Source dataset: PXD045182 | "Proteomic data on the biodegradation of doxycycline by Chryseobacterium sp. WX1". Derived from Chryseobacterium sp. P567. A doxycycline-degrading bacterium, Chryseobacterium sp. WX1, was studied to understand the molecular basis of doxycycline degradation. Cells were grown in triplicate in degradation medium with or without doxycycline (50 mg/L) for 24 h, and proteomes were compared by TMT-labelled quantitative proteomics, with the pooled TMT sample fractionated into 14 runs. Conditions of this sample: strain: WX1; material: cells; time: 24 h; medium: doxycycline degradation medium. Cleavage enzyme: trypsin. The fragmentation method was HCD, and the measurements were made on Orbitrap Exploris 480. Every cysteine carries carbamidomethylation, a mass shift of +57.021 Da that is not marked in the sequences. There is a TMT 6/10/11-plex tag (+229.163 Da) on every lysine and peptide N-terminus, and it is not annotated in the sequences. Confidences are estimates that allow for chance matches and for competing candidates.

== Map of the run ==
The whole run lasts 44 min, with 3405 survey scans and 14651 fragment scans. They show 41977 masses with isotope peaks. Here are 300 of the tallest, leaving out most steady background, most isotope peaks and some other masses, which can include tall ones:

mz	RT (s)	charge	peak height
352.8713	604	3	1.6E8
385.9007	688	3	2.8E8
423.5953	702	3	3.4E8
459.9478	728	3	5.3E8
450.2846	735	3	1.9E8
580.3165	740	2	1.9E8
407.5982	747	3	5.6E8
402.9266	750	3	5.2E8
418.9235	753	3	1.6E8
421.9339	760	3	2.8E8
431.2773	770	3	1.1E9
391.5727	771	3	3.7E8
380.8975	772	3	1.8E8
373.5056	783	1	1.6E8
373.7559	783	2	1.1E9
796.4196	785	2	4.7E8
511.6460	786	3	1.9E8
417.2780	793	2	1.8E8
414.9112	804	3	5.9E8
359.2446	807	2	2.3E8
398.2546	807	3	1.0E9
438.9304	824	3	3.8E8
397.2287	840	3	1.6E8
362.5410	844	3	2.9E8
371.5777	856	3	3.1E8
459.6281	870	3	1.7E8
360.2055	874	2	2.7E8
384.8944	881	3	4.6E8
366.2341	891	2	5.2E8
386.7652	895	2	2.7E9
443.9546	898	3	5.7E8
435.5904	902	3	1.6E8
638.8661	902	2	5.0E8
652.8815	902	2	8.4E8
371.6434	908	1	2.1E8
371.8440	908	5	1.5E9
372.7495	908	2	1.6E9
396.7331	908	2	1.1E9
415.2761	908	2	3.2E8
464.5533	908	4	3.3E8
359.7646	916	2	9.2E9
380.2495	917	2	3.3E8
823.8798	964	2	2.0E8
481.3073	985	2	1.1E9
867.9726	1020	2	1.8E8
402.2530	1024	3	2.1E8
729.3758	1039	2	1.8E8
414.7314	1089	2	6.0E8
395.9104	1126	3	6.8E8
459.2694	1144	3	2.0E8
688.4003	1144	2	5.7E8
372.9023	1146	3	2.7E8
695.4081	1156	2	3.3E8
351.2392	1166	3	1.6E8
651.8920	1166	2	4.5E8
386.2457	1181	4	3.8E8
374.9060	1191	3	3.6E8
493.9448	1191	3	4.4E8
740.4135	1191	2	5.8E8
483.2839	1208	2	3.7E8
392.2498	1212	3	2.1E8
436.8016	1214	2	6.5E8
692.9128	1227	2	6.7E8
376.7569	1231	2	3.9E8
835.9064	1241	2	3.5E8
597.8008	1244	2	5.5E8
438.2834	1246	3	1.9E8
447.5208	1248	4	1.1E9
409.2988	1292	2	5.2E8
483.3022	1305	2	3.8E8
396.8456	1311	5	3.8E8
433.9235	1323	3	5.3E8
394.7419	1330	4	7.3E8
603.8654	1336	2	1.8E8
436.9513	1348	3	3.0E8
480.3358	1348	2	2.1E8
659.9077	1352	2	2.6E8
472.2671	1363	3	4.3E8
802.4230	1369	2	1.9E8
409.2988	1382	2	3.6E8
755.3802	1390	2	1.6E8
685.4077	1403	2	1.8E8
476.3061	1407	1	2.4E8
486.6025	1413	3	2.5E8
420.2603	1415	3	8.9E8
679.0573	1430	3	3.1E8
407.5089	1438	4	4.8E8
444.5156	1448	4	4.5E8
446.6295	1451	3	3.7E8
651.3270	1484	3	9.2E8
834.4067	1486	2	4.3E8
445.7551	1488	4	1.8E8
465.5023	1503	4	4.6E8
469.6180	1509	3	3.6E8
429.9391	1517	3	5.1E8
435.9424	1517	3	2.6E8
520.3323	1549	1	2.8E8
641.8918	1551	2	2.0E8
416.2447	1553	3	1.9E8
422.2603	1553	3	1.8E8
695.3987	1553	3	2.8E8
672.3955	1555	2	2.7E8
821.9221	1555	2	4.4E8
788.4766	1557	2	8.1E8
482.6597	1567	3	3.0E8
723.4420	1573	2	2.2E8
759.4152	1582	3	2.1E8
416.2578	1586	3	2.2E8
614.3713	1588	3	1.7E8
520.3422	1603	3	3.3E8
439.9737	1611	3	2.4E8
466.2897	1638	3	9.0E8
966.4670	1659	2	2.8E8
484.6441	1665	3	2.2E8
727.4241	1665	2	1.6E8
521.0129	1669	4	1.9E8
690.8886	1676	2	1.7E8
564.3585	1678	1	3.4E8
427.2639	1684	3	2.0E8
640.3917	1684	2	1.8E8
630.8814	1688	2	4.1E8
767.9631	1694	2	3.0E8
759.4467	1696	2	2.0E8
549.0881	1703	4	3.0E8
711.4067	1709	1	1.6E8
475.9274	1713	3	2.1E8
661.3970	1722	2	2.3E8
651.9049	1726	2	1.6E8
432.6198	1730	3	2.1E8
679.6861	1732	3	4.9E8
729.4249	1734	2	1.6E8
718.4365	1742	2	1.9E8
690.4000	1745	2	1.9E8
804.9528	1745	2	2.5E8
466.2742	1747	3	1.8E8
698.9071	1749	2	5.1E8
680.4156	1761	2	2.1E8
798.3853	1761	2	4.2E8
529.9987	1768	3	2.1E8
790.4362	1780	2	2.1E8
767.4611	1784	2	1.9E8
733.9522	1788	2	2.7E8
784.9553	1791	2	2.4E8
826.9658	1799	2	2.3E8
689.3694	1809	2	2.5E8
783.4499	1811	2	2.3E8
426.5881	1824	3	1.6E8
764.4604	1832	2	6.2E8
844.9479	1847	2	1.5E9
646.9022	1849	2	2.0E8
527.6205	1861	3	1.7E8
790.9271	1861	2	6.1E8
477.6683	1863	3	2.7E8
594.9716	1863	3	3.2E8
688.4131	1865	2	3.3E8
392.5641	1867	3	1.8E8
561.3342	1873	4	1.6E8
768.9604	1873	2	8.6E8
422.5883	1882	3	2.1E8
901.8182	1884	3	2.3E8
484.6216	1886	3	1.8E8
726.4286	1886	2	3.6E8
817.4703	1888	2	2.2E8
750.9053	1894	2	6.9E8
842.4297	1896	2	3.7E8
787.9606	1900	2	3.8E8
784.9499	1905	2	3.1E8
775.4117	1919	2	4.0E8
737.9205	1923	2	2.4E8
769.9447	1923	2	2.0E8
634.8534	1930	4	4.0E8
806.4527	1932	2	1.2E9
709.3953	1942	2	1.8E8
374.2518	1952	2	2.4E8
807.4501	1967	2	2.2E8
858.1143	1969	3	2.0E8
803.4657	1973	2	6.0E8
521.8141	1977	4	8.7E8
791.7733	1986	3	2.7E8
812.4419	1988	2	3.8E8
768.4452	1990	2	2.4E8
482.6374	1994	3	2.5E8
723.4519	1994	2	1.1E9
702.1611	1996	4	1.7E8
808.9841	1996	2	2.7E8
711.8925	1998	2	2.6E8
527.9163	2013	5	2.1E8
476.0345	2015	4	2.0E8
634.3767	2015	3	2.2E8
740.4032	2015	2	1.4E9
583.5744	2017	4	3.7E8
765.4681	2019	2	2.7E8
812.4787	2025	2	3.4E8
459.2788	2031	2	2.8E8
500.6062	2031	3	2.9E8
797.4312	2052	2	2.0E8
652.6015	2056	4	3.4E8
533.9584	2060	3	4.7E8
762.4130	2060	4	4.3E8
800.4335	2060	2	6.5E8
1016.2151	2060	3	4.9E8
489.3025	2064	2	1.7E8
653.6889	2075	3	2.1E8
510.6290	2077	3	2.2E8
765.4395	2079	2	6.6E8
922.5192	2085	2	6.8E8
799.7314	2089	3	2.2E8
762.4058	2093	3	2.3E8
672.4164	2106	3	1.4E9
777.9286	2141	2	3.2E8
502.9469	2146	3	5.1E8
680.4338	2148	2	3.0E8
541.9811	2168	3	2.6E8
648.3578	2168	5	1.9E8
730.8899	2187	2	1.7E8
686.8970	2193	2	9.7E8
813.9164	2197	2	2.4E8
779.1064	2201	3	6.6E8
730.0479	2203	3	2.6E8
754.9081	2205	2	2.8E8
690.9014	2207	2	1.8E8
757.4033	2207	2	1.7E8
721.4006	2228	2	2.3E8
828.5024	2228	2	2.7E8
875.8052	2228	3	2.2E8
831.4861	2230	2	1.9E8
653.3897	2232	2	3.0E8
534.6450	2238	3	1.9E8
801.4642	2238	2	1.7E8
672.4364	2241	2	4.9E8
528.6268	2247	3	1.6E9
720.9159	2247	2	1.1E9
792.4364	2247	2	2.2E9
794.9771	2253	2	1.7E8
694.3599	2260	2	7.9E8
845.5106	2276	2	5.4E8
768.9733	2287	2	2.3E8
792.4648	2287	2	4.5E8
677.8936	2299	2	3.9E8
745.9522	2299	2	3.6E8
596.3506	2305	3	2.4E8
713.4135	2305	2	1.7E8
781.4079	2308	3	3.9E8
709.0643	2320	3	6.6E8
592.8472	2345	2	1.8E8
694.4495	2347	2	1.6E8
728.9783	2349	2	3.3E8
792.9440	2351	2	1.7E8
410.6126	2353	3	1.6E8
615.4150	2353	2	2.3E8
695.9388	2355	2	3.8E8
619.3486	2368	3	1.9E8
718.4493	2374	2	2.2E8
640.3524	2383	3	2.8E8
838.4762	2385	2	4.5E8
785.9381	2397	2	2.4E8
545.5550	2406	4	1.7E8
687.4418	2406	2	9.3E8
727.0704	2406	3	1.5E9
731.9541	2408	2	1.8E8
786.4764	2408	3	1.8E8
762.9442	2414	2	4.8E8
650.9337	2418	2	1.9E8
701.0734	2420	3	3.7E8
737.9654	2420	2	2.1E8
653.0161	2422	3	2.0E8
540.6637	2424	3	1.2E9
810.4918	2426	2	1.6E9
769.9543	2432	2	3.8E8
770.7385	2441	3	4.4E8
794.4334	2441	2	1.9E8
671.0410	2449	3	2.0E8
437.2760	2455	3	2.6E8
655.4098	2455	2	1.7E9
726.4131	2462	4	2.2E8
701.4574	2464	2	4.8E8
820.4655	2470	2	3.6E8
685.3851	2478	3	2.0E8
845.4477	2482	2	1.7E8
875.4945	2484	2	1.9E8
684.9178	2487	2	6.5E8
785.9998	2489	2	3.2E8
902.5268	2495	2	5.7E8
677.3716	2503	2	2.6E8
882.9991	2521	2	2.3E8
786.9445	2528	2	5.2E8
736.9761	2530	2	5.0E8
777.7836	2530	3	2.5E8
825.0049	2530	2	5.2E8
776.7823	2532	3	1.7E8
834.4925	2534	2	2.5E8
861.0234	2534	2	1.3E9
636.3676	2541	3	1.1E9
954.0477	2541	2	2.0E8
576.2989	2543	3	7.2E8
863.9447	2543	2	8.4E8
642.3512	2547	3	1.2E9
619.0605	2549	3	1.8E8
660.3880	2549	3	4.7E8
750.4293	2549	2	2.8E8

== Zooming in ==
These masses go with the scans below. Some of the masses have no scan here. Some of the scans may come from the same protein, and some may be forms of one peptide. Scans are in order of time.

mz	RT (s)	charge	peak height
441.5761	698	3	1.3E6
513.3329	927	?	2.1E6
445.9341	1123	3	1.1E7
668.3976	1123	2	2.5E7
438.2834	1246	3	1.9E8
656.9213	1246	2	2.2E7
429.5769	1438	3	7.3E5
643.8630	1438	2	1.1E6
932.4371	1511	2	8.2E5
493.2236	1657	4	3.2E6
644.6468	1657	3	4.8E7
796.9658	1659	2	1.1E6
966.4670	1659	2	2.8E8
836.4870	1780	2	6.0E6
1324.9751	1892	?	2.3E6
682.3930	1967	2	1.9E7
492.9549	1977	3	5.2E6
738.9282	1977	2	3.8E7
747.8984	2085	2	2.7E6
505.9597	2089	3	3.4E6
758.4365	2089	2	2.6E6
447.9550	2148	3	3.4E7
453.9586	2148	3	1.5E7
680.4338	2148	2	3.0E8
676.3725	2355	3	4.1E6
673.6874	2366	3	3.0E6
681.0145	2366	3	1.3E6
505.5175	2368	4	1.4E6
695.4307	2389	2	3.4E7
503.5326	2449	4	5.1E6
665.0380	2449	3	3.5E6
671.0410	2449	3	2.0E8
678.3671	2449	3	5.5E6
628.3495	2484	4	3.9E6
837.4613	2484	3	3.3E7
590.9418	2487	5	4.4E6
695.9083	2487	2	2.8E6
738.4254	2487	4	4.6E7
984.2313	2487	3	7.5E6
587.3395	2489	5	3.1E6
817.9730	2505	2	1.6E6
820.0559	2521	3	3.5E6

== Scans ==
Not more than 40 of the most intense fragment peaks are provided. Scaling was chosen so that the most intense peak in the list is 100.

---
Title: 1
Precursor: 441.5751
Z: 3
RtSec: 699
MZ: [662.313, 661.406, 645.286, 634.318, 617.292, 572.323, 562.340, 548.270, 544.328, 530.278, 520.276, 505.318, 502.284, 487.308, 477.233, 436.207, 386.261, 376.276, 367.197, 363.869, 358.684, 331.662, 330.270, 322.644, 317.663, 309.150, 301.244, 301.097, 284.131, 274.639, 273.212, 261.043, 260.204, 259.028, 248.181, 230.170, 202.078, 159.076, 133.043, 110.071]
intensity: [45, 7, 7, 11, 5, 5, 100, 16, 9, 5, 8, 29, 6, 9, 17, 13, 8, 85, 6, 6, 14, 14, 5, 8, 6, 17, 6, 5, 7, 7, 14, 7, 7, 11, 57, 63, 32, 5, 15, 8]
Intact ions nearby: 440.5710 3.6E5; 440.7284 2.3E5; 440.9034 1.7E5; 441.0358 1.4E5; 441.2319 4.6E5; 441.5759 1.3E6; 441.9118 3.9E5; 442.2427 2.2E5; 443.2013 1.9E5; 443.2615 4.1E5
Explained peaks: 133.043: imm C(cam); 159.076: int(SA); 230.170: whole tag; 376.276: y1; 477.233: b2; 487.308: y2-H2O; 505.318: y2; 520.276: a3; 544.328: y3-H2O; 548.270: b3; 562.340: y3; 634.318: a4; 645.286: b4-NH3; 661.406: y4; 662.313: b4
Leading candidate: CSANVGEK, almost certain, 99%

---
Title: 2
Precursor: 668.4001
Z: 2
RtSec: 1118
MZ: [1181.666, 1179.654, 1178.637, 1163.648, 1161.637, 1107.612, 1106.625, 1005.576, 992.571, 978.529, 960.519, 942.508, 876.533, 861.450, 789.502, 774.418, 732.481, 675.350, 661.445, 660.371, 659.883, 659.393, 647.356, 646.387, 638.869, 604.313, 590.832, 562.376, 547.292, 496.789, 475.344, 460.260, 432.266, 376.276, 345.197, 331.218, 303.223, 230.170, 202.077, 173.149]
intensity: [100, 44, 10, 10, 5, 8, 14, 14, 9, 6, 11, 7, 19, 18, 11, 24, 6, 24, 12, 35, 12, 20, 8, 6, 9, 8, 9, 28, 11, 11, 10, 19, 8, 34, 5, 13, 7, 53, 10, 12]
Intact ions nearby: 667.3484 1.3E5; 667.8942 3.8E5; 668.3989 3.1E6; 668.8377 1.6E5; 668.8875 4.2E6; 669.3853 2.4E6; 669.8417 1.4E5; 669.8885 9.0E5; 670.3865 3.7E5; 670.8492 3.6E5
Explained peaks: 230.170: whole tag; 303.223: a1; 331.218: b1; 376.276: y1; 432.266: a2; 460.260: b2; 475.344: y2; 547.292: b3; 562.376: y3; 604.313: b4; 647.356: a5; 659.393: prec-H2O(2+); 659.883: prec-NH3(2+); 661.445: y4; 675.350: b5; 732.481: y5; 774.418: b6; 789.502: y6; 861.450: b7; 876.533: y7; 942.508: b8-H2O; 960.519: b8; 1005.576: y8
Leading candidate: TESGAVSVK, almost certain, 99%

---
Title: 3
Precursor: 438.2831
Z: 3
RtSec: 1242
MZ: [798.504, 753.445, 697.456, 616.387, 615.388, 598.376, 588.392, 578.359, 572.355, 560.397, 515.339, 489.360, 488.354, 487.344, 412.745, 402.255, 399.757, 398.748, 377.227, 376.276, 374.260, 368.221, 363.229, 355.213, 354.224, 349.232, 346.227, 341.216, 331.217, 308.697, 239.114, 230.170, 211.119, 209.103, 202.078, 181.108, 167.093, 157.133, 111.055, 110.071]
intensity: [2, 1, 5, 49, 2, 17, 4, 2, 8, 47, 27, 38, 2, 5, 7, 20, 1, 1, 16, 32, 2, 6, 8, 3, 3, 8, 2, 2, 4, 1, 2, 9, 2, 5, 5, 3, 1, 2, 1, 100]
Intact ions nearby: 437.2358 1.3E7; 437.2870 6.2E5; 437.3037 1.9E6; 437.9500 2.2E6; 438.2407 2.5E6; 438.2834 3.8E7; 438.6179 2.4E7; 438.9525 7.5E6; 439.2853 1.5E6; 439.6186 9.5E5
Explained peaks: 110.071: imm H; 181.108: int(HA-CO); 209.103: int(HA); 211.119: int(TH-CO); 230.170: whole tag; 239.114: int(TH); 331.217: b1; 349.232: y4(2+); 368.221: b5-H2O(2+); 374.260: a2; 376.276: y1; 377.227: b5(2+); 399.757: y5(2+); 402.255: b2; 412.745: b6(2+); 487.344: a3; 489.360: y2; 515.339: b3; 560.397: y3; 588.392: a4; 598.376: b4-H2O; 616.387: b4; 697.456: y4; 753.445: b5; 798.504: y5
Leading candidate: TAITHAIK, almost certain, 99%

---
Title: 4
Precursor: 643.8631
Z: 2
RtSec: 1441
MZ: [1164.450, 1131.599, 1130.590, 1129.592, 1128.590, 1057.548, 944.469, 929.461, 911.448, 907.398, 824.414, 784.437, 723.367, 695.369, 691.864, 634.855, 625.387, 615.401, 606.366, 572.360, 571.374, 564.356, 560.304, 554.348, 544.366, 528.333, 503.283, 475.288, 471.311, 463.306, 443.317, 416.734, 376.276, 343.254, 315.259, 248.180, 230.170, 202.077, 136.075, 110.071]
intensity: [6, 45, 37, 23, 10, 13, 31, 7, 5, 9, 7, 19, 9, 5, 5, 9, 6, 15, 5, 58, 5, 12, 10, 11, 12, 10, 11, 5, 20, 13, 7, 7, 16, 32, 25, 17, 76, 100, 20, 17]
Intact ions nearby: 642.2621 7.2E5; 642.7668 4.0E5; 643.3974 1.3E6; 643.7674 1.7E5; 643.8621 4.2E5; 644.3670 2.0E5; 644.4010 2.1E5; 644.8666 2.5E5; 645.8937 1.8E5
Explained peaks: 136.075: imm Y; 230.170: whole tag; 315.259: a1; 343.254: b1; 376.276: y1; 463.306: y2; 475.288: a2; 503.283: b2; 560.304: b3; 564.356: y3; 634.855: prec-H2O(2+); 695.369: a4; 723.367: b4; 784.437: y5; 824.414: b5; 911.448: b6; 944.469: y6
Leading candidate: LCGYTSK, almost certain, 99%

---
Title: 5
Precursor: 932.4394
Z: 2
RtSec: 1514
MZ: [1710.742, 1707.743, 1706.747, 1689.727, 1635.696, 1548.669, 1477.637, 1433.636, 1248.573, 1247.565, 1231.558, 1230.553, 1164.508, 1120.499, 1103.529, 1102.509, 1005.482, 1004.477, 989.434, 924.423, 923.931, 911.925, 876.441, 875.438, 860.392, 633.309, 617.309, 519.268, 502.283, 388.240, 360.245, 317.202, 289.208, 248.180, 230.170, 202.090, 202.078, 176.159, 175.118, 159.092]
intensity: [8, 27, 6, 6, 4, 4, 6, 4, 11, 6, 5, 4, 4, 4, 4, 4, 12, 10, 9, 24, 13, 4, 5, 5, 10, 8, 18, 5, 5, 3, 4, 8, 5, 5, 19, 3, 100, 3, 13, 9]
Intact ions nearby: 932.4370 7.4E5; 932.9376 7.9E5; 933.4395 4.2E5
Explained peaks: 159.092: imm W; 175.118: y1; 230.170: whole tag; 289.208: a1; 317.202: b1; 360.245: a2; 388.240: b2; 502.283: b3; 519.268: y4; 617.309: b4; 633.309: y5; 860.392: b6; 875.438: y7; 876.441: y7 13C; 923.931: prec-NH3(2+); 989.434: b7; 1004.477: y8; 1005.482: y8 13C; 1102.509: b8; 1230.553: y10-NH3; 1231.558: b9; 1247.565: y10
Leading candidate: SANDQDELENSWAR, almost certain, 99%

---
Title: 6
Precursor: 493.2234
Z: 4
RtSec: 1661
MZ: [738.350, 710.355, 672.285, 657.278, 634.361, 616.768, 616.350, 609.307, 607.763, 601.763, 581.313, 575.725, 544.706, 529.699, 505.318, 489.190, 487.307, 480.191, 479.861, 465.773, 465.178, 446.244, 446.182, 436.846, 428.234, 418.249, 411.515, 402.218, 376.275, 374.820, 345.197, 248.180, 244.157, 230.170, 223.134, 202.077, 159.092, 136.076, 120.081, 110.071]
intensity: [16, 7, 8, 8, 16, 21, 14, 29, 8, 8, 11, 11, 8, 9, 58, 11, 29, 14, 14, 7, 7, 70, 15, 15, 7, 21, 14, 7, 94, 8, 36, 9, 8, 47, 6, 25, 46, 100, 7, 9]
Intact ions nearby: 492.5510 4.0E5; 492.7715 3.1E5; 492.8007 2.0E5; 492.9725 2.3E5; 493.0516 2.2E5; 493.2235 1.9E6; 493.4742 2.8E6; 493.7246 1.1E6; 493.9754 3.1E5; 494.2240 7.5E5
Explained peaks: 136.076: imm Y; 159.092: imm W; 230.170: whole tag; 244.157: y2-H2O(2+); 345.197: b1; 376.275: y1; 418.249: a2; 428.234: b2-H2O; 446.244: b2; 487.307: y2-H2O; 505.318: y2; 581.313: a3; 607.763: y8-H2O(2+); 609.307: b3; 616.350: y3-H2O; 616.768: y8(2+); 634.361: y3; 672.285: y9-H2O(2+); 710.355: a4; 738.350: b4
Leading candidate: DTYESASEWEEK with a calcium ion in place of two protons (+37.947 Da); the site is not settled, highly likely, 90%

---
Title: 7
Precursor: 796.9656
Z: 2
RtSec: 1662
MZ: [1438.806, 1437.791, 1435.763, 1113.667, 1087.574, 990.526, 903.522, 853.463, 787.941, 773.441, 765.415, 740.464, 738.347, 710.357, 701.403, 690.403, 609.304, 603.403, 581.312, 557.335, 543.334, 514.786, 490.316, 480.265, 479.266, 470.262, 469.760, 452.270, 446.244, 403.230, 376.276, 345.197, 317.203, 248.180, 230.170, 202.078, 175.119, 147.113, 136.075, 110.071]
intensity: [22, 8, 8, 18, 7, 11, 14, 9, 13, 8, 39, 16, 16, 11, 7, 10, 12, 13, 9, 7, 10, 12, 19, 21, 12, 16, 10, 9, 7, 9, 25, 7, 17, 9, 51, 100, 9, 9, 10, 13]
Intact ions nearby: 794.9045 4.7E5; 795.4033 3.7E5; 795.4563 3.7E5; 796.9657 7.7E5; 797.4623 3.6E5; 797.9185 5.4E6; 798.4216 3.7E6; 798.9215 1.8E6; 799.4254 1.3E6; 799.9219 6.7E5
Explained peaks: 110.071: imm H; 136.075: imm Y; 230.170: whole tag; 317.203: b1; 376.276: y1; 452.270: y5(2+); 480.265: b2; 490.316: y2; 557.335: y7(2+); 603.403: y3; 690.403: b4; 740.464: y4; 853.463: b5; 903.522: y5; 990.526: b6; 1113.667: y7
Leading candidate: SYPIYHINK, almost certain, 99%

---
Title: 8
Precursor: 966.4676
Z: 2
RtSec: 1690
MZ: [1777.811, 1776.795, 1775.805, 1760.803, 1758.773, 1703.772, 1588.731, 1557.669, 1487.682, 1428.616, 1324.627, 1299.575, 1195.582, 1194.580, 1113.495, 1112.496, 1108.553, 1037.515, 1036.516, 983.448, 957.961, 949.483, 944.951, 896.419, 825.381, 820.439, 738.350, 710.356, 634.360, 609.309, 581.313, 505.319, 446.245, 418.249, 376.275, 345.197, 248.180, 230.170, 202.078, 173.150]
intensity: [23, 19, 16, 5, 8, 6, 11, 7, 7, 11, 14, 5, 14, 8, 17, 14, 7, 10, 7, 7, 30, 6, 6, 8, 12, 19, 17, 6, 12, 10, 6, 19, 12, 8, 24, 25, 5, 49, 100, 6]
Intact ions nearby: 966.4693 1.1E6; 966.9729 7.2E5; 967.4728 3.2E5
Compared with scan 6, this peptide measures about 37.94 Da lighter. Recurring here: scan 6's b1, b2, b3, b4, y1, y2 and y3.
Explained peaks: 230.170: whole tag; 345.197: b1; 376.275: y1; 418.249: a2; 446.245: b2; 505.319: y2; 581.313: a3; 609.309: b3; 634.360: y3; 710.356: a4; 738.350: b4; 820.439: y4; 825.381: b5; 896.419: b6; 949.483: y5; 957.961: prec-NH3(2+); 983.448: b7; 1036.516: y6; 1112.496: b8; 1113.495: b8 13C; 1194.580: y8
Leading candidate: DTYESASEWEEK, almost certain, 99%

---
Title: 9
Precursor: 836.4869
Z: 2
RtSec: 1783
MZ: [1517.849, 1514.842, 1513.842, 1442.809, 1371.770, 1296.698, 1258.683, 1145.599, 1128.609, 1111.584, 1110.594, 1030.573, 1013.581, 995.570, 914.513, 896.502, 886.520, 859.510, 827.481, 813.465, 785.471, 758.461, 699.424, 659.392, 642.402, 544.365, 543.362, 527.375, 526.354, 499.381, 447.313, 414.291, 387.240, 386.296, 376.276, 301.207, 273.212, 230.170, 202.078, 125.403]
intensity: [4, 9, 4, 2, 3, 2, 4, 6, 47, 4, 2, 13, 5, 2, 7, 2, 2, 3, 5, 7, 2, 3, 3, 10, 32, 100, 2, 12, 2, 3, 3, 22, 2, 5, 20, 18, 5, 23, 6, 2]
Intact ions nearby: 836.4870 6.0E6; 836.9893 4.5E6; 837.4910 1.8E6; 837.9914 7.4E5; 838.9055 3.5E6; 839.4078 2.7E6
Explained peaks: 230.170: whole tag; 273.212: a1; 301.207: b1; 376.276: y1; 386.296: a2; 414.291: b2; 499.381: a3; 526.354: y3-H2O; 527.375: b3; 544.365: y3; 642.402: b4; 659.392: y4; 699.424: b5; 827.481: prec-H2O(2+); 886.520: y6; 995.570: b8-H2O; 1013.581: b8; 1030.573: y8; 1110.594: b9-H2O; 1111.584: b9-NH3; 1128.609: b9; 1145.599: y9; 1258.683: y10; 1296.698: b11; 1371.770: y11
Leading candidate: AIIDGSINDAPK, more likely than not, 75%

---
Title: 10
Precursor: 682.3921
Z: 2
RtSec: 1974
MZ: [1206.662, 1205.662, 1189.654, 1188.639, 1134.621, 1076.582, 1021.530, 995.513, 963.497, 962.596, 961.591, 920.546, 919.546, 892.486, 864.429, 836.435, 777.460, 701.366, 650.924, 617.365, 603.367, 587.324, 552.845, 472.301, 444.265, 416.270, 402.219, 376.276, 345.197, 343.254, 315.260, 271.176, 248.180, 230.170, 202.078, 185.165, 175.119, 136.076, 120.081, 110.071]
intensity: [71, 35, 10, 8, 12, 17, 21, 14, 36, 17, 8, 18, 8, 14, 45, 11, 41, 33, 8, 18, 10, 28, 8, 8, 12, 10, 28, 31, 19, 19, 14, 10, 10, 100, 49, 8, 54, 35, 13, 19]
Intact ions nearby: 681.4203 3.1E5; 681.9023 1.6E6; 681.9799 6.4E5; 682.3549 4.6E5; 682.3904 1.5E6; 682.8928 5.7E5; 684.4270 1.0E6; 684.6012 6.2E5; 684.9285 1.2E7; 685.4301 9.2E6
Explained peaks: 136.076: imm Y; 175.119: y1; 230.170: whole tag; 271.176: y2-NH3; 315.260: a1; 343.254: b1; 472.301: b2; 587.324: b3; 701.366: b4; 777.460: y6; 836.435: a5; 864.429: b5; 892.486: y7; 963.497: b6; 1021.530: y8; 1076.582: b7
Leading candidate: IEDNYVILR, almost certain, 99%

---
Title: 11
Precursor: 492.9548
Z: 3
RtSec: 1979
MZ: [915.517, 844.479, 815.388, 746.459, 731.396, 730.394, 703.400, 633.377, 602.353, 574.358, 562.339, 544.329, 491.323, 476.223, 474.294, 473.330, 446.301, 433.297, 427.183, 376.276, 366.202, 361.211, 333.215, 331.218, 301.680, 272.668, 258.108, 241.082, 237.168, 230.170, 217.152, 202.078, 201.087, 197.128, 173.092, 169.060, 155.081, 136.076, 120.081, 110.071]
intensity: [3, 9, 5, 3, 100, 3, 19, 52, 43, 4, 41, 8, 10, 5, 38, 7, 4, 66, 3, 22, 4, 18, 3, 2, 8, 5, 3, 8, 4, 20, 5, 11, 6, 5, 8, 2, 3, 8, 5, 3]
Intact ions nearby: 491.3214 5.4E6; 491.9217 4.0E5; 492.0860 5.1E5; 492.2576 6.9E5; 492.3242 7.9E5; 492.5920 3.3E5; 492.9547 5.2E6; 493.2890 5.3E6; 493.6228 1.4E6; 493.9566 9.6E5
Explained peaks: 173.092: int(AE-CO); 201.087: int(AE); 217.152: y2(2+); 230.170: whole tag; 258.108: int(QE); 272.668: y3-H2O(2+); 333.215: a1; 361.211: b1; 376.276: y1; 433.297: y2; 446.301: a2; 474.294: b2; 544.329: y3-H2O; 562.339: y3; 574.358: a3; 602.353: b3; 633.377: y4; 703.400: a4; 731.396: b4; 746.459: y5; 844.479: b5; 915.517: b6
Leading candidate: MIQEIAEGK, almost certain, 99%

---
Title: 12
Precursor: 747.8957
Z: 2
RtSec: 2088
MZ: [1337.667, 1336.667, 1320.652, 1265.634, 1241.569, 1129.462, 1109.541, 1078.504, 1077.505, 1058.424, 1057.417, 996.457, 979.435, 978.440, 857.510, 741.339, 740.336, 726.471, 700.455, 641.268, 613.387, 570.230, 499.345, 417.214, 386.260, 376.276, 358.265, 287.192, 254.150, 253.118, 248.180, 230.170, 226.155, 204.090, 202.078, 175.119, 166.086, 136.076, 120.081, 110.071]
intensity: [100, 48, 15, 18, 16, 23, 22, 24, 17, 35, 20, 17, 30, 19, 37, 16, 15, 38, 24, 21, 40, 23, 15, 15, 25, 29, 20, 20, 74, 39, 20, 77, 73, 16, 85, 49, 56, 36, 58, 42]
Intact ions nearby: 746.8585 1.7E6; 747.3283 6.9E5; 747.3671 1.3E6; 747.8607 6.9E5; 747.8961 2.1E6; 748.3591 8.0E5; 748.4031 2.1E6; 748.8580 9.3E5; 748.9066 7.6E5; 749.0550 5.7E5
Explained peaks: 136.076: imm Y; 175.119: y1; 230.170: whole tag; 287.192: b1; 358.265: a2; 386.260: b2; 499.345: b3; 613.387: b4; 726.471: b5; 857.510: b6; 978.440: y8-H2O; 979.435: y8-NH3; 996.457: y8; 1109.541: y9
Leading candidate: GVLNLMYNGER, highly likely, 90%

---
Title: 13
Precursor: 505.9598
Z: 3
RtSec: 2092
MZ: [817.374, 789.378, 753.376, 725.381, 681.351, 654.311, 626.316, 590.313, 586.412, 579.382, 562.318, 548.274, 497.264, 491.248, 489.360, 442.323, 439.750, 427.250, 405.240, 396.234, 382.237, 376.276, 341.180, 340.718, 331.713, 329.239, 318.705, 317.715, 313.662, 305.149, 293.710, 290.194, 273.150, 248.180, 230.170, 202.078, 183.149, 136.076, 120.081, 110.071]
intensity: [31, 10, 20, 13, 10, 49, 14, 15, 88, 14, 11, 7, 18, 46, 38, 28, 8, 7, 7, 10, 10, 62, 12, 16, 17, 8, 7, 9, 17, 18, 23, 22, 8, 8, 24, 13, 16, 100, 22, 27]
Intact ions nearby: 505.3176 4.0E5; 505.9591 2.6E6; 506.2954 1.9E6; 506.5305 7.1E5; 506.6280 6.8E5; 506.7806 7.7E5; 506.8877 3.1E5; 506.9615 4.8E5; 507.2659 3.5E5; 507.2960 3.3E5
Explained peaks: 136.076: imm Y; 230.170: whole tag; 293.710: y3(2+); 376.276: y1; 427.250: b2-CH4SO; 489.360: y2; 491.248: b2; 586.412: y3; 590.313: b3-CH4SO; 626.316: a3; 654.311: b3; 753.376: b4-CH4SO; 789.378: a4; 817.374: b4
Leading candidate: M[Oxidation]NYYLPLK, almost certain, 99%

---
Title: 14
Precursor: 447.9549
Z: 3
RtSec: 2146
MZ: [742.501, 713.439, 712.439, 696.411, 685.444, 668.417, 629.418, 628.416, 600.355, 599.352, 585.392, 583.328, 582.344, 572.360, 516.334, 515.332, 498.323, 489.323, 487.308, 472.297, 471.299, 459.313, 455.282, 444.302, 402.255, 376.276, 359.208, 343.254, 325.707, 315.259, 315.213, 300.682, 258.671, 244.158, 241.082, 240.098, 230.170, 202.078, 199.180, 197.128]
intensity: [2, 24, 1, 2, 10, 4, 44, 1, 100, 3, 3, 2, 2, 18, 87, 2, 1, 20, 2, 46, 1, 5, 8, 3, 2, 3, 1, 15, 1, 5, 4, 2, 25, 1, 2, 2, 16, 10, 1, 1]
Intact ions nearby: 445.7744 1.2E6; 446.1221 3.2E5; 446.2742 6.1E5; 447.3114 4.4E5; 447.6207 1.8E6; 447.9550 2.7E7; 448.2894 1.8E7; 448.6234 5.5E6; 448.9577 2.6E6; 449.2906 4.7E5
Explained peaks: 230.170: whole tag; 258.671: y3(2+); 315.213: y4(2+); 315.259: a1; 343.254: b1; 376.276: y1; 444.302: a2; 459.313: y2; 472.297: b2; 498.323: y3-H2O; 516.334: y3; 572.360: a3; 582.344: b3-H2O; 583.328: b3-NH3; 600.355: b3; 629.418: y4; 685.444: a4; 696.411: b4-NH3; 713.439: b4; 742.501: y5
Leading candidate: IEQILGT[Dehydrated]K, highly likely, 90%

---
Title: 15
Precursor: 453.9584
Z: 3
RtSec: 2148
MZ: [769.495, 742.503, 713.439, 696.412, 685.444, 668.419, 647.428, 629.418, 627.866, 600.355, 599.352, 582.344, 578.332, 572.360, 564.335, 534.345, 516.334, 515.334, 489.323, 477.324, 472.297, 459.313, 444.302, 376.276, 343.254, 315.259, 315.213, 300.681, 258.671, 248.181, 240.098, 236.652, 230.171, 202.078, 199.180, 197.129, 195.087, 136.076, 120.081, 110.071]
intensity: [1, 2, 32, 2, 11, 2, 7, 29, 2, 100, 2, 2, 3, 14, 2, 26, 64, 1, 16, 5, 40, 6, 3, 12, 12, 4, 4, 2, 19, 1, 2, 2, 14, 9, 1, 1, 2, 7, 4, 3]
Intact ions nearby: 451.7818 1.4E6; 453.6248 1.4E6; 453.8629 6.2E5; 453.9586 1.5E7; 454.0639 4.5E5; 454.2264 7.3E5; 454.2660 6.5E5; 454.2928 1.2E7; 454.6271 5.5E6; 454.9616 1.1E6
Against scan 14, the neutral mass is about 18.01 Da heavier. Recurring here: that scan's b1, b2, b3, b4 and y1. Moved by the same mass: scan 14's y2 to 477.324, y3 to 534.345, y4 to 647.428.
Explained peaks: 230.171: whole tag; 258.671: y3-H2O(2+); 315.213: y4-H2O(2+); 315.259: a1; 343.254: b1; 376.276: y1; 444.302: a2; 459.313: y2-H2O; 472.297: b2; 477.324: y2; 516.334: y3-H2O; 534.345: y3; 572.360: a3; 582.344: b3-H2O; 600.355: b3; 629.418: y4-H2O; 647.428: y4; 685.444: a4; 696.412: b4-NH3; 713.439: b4; 742.503: y5-H2O
Leading candidate: IEQILGTK, almost certain, 99%

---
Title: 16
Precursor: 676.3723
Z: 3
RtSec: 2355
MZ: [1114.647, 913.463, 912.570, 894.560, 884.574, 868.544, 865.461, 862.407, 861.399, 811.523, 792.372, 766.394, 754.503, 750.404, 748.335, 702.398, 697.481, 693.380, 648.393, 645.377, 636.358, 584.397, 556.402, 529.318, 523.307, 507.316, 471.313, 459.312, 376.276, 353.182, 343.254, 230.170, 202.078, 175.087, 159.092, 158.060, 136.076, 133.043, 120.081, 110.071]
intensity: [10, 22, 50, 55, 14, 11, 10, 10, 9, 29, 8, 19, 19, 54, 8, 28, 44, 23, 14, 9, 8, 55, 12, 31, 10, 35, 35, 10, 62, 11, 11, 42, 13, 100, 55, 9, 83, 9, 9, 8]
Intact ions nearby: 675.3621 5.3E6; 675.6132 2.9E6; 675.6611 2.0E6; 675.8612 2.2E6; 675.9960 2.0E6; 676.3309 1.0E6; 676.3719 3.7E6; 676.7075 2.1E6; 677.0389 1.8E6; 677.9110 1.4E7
Explained peaks: 136.076: imm Y; 159.092: imm W; 230.170: whole tag; 343.254: b1; 376.276: y1; 471.313: b2; 507.316: y2; 556.402: a3; 584.397: b3; 636.358: y3; 693.380: y4; 697.481: b4; 750.404: y5; 754.503: b5; 811.523: b6; 884.574: a7; 894.560: b7-H2O; 912.570: b7; 913.463: y6; 1114.647: b8
Leading candidate: LQIIGGTW[Oxidation]YGGEMK, almost certain, 99%

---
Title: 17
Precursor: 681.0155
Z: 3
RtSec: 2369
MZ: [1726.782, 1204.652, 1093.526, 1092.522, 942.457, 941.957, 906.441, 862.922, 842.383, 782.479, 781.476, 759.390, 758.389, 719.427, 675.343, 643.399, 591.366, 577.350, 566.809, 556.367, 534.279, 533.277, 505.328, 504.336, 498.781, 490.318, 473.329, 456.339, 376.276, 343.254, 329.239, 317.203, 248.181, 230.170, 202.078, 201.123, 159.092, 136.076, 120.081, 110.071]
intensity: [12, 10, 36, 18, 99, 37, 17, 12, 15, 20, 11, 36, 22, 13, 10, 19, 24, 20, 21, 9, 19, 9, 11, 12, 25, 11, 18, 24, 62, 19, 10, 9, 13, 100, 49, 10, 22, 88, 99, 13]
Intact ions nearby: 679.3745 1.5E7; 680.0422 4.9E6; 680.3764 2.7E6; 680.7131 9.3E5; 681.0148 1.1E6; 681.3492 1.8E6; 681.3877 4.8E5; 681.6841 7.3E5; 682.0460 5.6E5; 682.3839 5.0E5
Explained peaks: nothing assigned
Leading candidate: not identified

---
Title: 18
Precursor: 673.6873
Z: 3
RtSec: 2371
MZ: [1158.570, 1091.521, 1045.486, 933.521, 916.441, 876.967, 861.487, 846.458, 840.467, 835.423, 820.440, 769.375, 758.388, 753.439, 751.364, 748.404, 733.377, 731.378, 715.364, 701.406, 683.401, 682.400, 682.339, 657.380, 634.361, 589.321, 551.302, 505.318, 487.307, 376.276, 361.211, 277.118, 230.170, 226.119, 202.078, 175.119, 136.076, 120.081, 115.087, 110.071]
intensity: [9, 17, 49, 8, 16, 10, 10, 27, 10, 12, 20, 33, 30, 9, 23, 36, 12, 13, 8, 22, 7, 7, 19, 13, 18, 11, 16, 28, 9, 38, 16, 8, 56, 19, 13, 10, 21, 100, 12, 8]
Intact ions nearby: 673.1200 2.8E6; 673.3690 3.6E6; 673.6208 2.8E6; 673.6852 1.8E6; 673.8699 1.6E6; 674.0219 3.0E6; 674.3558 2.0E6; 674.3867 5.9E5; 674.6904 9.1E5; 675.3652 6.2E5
Explained peaks: 120.081: imm F; 136.076: imm Y; 230.170: whole tag; 277.118: int(FE); 376.276: y1; 487.307: y2-H2O; 505.318: y2; 551.302: b3; 634.361: y3; 682.339: b4; 731.378: y4-NH3; 748.404: y4; 751.364: b5-H2O; 769.375: b5; 861.487: y5; 916.441: b6; 1045.486: b7; 1158.570: b8
Leading candidate: SYAMSFELLNEEK, almost certain, 99%
Likely also present: MPFTEIAKQMDVSAGTIHVR (4+), giving 175.119: y1; 682.400: y6; 753.439: y7; 835.423: b5; 840.467: y8

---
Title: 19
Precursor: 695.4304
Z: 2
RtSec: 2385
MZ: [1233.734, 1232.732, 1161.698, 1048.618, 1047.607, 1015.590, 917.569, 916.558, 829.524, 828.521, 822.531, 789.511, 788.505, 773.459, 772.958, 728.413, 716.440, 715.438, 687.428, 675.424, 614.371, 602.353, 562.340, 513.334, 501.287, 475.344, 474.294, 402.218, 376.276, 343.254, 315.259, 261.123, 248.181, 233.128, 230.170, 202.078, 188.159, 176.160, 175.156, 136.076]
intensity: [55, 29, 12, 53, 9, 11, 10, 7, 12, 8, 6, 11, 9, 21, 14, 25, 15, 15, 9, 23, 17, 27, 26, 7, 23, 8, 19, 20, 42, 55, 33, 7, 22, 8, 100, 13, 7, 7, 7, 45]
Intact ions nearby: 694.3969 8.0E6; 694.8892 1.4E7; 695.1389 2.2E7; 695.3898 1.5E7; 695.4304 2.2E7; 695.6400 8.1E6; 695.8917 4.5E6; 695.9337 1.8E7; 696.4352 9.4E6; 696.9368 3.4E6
Explained peaks: 230.170: whole tag; 315.259: a1; 343.254: b1; 376.276: y1; 474.294: b2; 562.340: y3; 602.353: b3; 675.424: y4; 715.438: b4; 788.505: y5; 828.521: b5; 916.558: y6; 1047.607: y7
Leading candidate: LMQILGEK, almost certain, 99%

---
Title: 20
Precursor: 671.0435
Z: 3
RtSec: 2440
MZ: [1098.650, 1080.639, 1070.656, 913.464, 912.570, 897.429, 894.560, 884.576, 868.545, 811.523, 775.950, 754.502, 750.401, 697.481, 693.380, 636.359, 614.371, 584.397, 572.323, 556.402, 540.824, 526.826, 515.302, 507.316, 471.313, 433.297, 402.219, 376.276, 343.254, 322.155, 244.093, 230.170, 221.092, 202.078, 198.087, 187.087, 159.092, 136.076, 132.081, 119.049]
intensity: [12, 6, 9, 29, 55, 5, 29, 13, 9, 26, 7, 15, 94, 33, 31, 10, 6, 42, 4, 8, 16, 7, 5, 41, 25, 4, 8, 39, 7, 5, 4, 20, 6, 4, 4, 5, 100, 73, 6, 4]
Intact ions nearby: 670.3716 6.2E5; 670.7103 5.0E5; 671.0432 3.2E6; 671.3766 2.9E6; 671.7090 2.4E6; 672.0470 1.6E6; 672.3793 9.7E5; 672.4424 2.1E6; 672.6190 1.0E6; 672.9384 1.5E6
Relative to scan 16, the neutral mass is about 15.99 Da lighter. Shared peaks include that scan's b6, b7, y1, y2, y3, y4, y5 and y6. Shifted by that mass: that scan's b8 to 1098.650.
Explained peaks: 136.076: imm Y; 159.092: imm W; 221.092: int(YG); 230.170: whole tag; 244.093: int(GGE); 343.254: b1; 376.276: y1; 471.313: b2; 507.316: y2; 556.402: a3; 584.397: b3; 636.359: y3; 693.380: y4; 697.481: b4; 750.401: y5; 754.502: b5; 811.523: b6; 884.576: a7; 894.560: b7-H2O; 912.570: b7; 913.464: y6; 1070.656: a8; 1080.639: b8-H2O; 1098.650: b8
Leading candidate: LQIIGGTWYGGEMK, almost certain, 99%

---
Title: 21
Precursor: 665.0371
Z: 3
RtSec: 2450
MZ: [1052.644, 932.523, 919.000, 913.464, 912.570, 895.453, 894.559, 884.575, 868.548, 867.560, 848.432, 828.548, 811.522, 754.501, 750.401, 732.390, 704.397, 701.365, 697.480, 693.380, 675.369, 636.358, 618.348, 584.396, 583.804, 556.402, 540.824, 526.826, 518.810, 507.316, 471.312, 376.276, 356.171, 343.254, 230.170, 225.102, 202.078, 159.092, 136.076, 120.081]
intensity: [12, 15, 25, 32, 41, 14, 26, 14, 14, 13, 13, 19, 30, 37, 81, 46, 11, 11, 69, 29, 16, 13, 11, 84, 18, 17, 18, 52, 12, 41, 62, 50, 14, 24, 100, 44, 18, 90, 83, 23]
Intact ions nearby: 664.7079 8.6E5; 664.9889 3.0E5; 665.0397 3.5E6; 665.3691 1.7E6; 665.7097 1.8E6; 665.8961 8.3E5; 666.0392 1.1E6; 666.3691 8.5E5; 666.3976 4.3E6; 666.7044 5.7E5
Explained peaks: 136.076: imm Y; 159.092: imm W; 230.170: whole tag; 343.254: b1; 376.276: y1; 471.312: b2; 507.316: y2; 556.402: a3; 584.396: b3; 618.348: y3-H2O; 636.358: y3; 675.369: y4-H2O; 693.380: y4; 697.480: b4; 732.390: y5-H2O; 750.401: y5; 754.501: b5; 811.522: b6; 894.559: b7; 895.453: y6-H2O; 913.464: y6
Leading candidate: LQIIGGT[Dehydrated]WYGGEMK, about even, 40%

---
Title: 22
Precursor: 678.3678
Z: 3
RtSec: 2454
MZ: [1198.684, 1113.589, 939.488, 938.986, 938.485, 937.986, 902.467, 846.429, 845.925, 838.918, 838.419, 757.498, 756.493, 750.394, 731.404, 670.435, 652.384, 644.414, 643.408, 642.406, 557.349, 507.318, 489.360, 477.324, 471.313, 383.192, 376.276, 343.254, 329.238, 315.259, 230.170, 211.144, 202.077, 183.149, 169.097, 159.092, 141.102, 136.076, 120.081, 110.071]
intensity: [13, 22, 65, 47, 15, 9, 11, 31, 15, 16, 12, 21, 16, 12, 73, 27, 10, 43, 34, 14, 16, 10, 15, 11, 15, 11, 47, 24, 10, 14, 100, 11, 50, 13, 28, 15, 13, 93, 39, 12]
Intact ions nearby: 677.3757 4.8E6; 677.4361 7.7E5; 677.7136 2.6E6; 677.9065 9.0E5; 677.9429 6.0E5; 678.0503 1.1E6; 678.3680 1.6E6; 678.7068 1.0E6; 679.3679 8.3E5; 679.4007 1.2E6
Explained peaks: nothing assigned
Leading candidate: unidentified

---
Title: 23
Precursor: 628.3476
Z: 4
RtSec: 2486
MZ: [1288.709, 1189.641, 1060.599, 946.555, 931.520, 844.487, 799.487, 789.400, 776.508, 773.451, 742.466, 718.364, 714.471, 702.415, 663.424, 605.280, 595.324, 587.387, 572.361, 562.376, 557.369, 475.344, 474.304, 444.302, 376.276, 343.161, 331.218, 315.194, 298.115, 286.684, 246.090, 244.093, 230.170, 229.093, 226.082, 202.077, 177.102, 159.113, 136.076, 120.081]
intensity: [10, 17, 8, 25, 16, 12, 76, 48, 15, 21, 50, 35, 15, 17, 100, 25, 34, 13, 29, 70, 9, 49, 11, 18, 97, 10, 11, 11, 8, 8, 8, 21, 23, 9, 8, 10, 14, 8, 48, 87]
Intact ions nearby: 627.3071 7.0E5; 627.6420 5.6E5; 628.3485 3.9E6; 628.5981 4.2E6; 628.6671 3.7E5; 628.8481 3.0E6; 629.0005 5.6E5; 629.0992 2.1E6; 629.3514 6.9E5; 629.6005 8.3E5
Explained peaks: 120.081: imm F; 226.082: int(NE-H2O); 229.093: int(NN); 230.170: whole tag; 244.093: int(NE); 246.090: int(MN); 331.218: b1; 343.161: int(NEV); 376.276: y1; 444.302: b2; 475.344: y2; 562.376: y3; 572.361: b3; 663.424: y4; 714.471: a5; 742.466: b5; 776.508: y5; 799.487: b6; 946.555: b7; 1060.599: b8; 1189.641: b9; 1288.709: b10
Leading candidate: TLQGLGFNEVMNNSLTSVK, almost certain, 99%
Likely also present: DMELAYSAADIIVSR (3+), giving 474.304: y4; 587.387: y5; 605.280: b3; 702.415: y6; 718.364: b4; 773.451: y7; 789.400: b5; 844.487: y8; 931.520: y9

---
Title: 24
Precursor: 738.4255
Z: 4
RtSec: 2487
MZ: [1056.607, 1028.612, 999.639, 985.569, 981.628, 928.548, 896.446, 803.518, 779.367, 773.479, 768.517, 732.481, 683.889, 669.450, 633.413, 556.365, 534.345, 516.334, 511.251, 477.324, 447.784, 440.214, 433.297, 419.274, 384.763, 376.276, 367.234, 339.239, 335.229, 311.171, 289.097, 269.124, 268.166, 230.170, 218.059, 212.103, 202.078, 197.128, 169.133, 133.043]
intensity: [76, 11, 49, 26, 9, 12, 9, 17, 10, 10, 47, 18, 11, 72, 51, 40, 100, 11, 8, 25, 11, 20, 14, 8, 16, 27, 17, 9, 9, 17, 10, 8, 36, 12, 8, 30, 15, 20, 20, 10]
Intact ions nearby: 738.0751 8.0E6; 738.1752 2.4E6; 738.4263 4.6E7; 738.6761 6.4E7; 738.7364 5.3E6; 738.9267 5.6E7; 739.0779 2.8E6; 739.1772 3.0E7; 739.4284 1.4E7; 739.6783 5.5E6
Explained peaks: 133.043: imm C(cam); 169.133: int(VP-CO); 197.128: int(VP); 212.103: int(PN); 218.059: int(CG); 230.170: whole tag; 268.166: int(PVA); 289.097: int(CGA); 311.171: int(PNV); 367.234: int(VPVA); 376.276: y1; 440.214: int(PNVE); 477.324: y2; 511.251: int(PNVEA); 516.334: y3-H2O; 534.345: y3; 556.365: b3; 633.413: y4; 669.450: b4; 732.481: y5; 768.517: b5; 803.518: y6; 928.548: b6; 981.628: y8-H2O; 985.569: b7; 999.639: y8; 1028.612: a8; 1056.607: b8
Leading candidate: VLNIVCGAPNVEAGQTVPVAVVGTK, almost certain, 99%

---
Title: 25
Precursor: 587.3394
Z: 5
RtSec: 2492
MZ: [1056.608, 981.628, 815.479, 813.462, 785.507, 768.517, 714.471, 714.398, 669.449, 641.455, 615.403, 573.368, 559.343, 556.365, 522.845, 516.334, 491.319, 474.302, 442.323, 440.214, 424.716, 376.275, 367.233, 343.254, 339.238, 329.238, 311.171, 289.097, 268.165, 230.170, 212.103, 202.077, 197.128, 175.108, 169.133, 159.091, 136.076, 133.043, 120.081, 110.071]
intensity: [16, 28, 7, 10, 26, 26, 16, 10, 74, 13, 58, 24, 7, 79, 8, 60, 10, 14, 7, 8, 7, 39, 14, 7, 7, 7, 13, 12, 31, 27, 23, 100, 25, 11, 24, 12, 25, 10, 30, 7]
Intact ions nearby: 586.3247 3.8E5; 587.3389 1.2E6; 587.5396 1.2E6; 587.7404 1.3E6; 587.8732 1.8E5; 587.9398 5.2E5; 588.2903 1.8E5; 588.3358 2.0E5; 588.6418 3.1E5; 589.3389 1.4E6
Against scan 24, the neutral mass is about 18.01 Da lighter. Shared peaks include scan 24's b3, b4, b5, b8 and y1. Shifted by that mass: that scan's y3 to 516.334, y4 to 615.403, y5 to 714.471, y6 to 785.507, y8 to 981.628.
Explained peaks: 133.043: imm C(cam); 169.133: int(VP-CO); 197.128: int(VP); 212.103: int(PN); 230.170: whole tag; 268.165: int(PVA); 289.097: int(CGA); 311.171: int(PNV); 329.238: b1; 367.233: int(VPVA); 376.275: y1; 440.214: int(PNVE); 442.323: b2; 491.319: y8(2+); 516.334: y3; 556.365: b3; 615.403: y4; 641.455: a4; 669.449: b4; 714.471: y5; 768.517: b5; 785.507: y6; 981.628: y8; 1056.608: b8
Leading candidate: VLNIVCGAPNVEAGQTVPVAVVGT[Dehydrated]K, highly likely, 90%

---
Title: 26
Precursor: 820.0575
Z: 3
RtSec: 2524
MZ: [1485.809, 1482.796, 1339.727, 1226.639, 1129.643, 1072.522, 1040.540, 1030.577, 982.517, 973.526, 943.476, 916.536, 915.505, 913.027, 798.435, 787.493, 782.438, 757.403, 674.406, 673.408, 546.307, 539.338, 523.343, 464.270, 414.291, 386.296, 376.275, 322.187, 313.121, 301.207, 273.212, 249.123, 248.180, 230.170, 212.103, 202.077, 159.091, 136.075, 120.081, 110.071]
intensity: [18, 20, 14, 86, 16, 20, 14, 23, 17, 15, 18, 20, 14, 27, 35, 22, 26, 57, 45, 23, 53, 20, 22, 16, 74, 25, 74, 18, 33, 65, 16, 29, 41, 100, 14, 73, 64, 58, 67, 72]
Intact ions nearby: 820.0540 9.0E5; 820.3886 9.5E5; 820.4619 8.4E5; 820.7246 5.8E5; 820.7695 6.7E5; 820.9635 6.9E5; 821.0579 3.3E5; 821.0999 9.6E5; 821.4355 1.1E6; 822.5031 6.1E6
Explained peaks: 120.081: imm F; 159.091: imm W; 230.170: whole tag; 249.123: y2-CH4SO; 313.121: y2; 546.307: b3; 757.403: b5; 943.476: b6; 1072.522: b7
Leading candidate: TTNPNWEAQGLNSENFIM[Oxidation]F, more likely than not, 80%

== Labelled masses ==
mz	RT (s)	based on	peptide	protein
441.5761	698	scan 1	CSANVGEK	pckA
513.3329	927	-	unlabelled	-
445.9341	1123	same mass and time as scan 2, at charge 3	TESGAVSVK	pckA
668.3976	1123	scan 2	TESGAVSVK	pckA
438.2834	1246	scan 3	TAITHAIK	pheT
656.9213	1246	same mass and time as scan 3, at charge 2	TAITHAIK	pheT
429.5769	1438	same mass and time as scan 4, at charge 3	LCGYTSK	pckA
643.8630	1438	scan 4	LCGYTSK	pckA
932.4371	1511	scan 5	SANDQDELENSWAR	pheT
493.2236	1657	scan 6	DTYESASEWEEK and a calcium ion in place of two protons (+37.947 Da), position not fixed by the fragments	pckA
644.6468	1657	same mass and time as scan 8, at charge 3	DTYESASEWEEK	pckA
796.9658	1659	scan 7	SYPIYHINK	pckA
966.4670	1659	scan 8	DTYESASEWEEK	pckA
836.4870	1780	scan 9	AIIDGSINDAPK (uncertain)	-
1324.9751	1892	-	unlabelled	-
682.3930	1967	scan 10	IEDNYVILR	pheT
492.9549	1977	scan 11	MIQEIAEGK	pheT
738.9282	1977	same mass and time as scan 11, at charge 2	MIQEIAEGK	pheT
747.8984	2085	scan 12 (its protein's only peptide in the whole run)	GVLNLMYNGER	a variant or close relative of PIG-L family deacetylase (A0A411DIF5) (rests on one peptide)
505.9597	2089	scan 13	M[Oxidation]NYYLPLK	pckA
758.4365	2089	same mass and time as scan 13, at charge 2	M[Oxidation]NYYLPLK	pckA
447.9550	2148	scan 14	IEQILGT[Dehydrated]K	pheT
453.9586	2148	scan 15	IEQILGTK	pheT
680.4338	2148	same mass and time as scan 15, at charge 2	IEQILGTK	pheT
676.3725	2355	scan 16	LQIIGGTW[Oxidation]YGGEMK	pckA
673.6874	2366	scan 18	SYAMSFELLNEEK	pheT
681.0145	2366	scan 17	unlabelled	-
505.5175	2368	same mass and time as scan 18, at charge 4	SYAMSFELLNEEK	pheT
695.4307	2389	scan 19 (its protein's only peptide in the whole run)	LMQILGEK	kdsB (rests on one peptide)
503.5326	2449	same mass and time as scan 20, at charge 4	LQIIGGTWYGGEMK	pckA
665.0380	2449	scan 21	LQIIGGT[Dehydrated]WYGGEMK (only a guess)	pckA, if the peptide is right
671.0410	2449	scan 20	LQIIGGTWYGGEMK	pckA
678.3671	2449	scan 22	unlabelled	-
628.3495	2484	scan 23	TLQGLGFNEVMNNSLTSVK	pheT
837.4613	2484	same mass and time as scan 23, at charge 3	TLQGLGFNEVMNNSLTSVK	pheT
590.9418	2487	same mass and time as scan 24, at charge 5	VLNIVCGAPNVEAGQTVPVAVVGTK	pheT
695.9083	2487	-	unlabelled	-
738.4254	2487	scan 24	VLNIVCGAPNVEAGQTVPVAVVGTK	pheT
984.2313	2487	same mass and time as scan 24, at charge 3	VLNIVCGAPNVEAGQTVPVAVVGTK	pheT
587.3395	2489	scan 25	VLNIVCGAPNVEAGQTVPVAVVGT[Dehydrated]K	pheT
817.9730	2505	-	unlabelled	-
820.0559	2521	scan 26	TTNPNWEAQGLNSENFIM[Oxidation]F (uncertain)	pckA, if the peptide is right

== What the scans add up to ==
- Scans 1, 2, 4, 6, 7, 8, 13, 16 and 20: 7 peptides of Phosphoenolpyruvate carboxykinase (ATP) (pckA, A0A411DR61, Chryseobacterium indologenes). These scans cover residues 48-56, 194-207, 214-221, 228-235, 329-337, 377-383 and 491-502 of its 538 residues. Scans 21 and 26 may belong here too.
- Scans 3, 5, 10, 11, 14, 15, 18, 23, 24 and 25: 8 peptides of Phenylalanine--tRNA ligase beta subunit (pheT, A0A411DMG8, Chryseobacterium indologenes). These scans cover residues 77-101, 386-402, 415-423, 427-434, 503-535 and 760-772 of its 800 residues.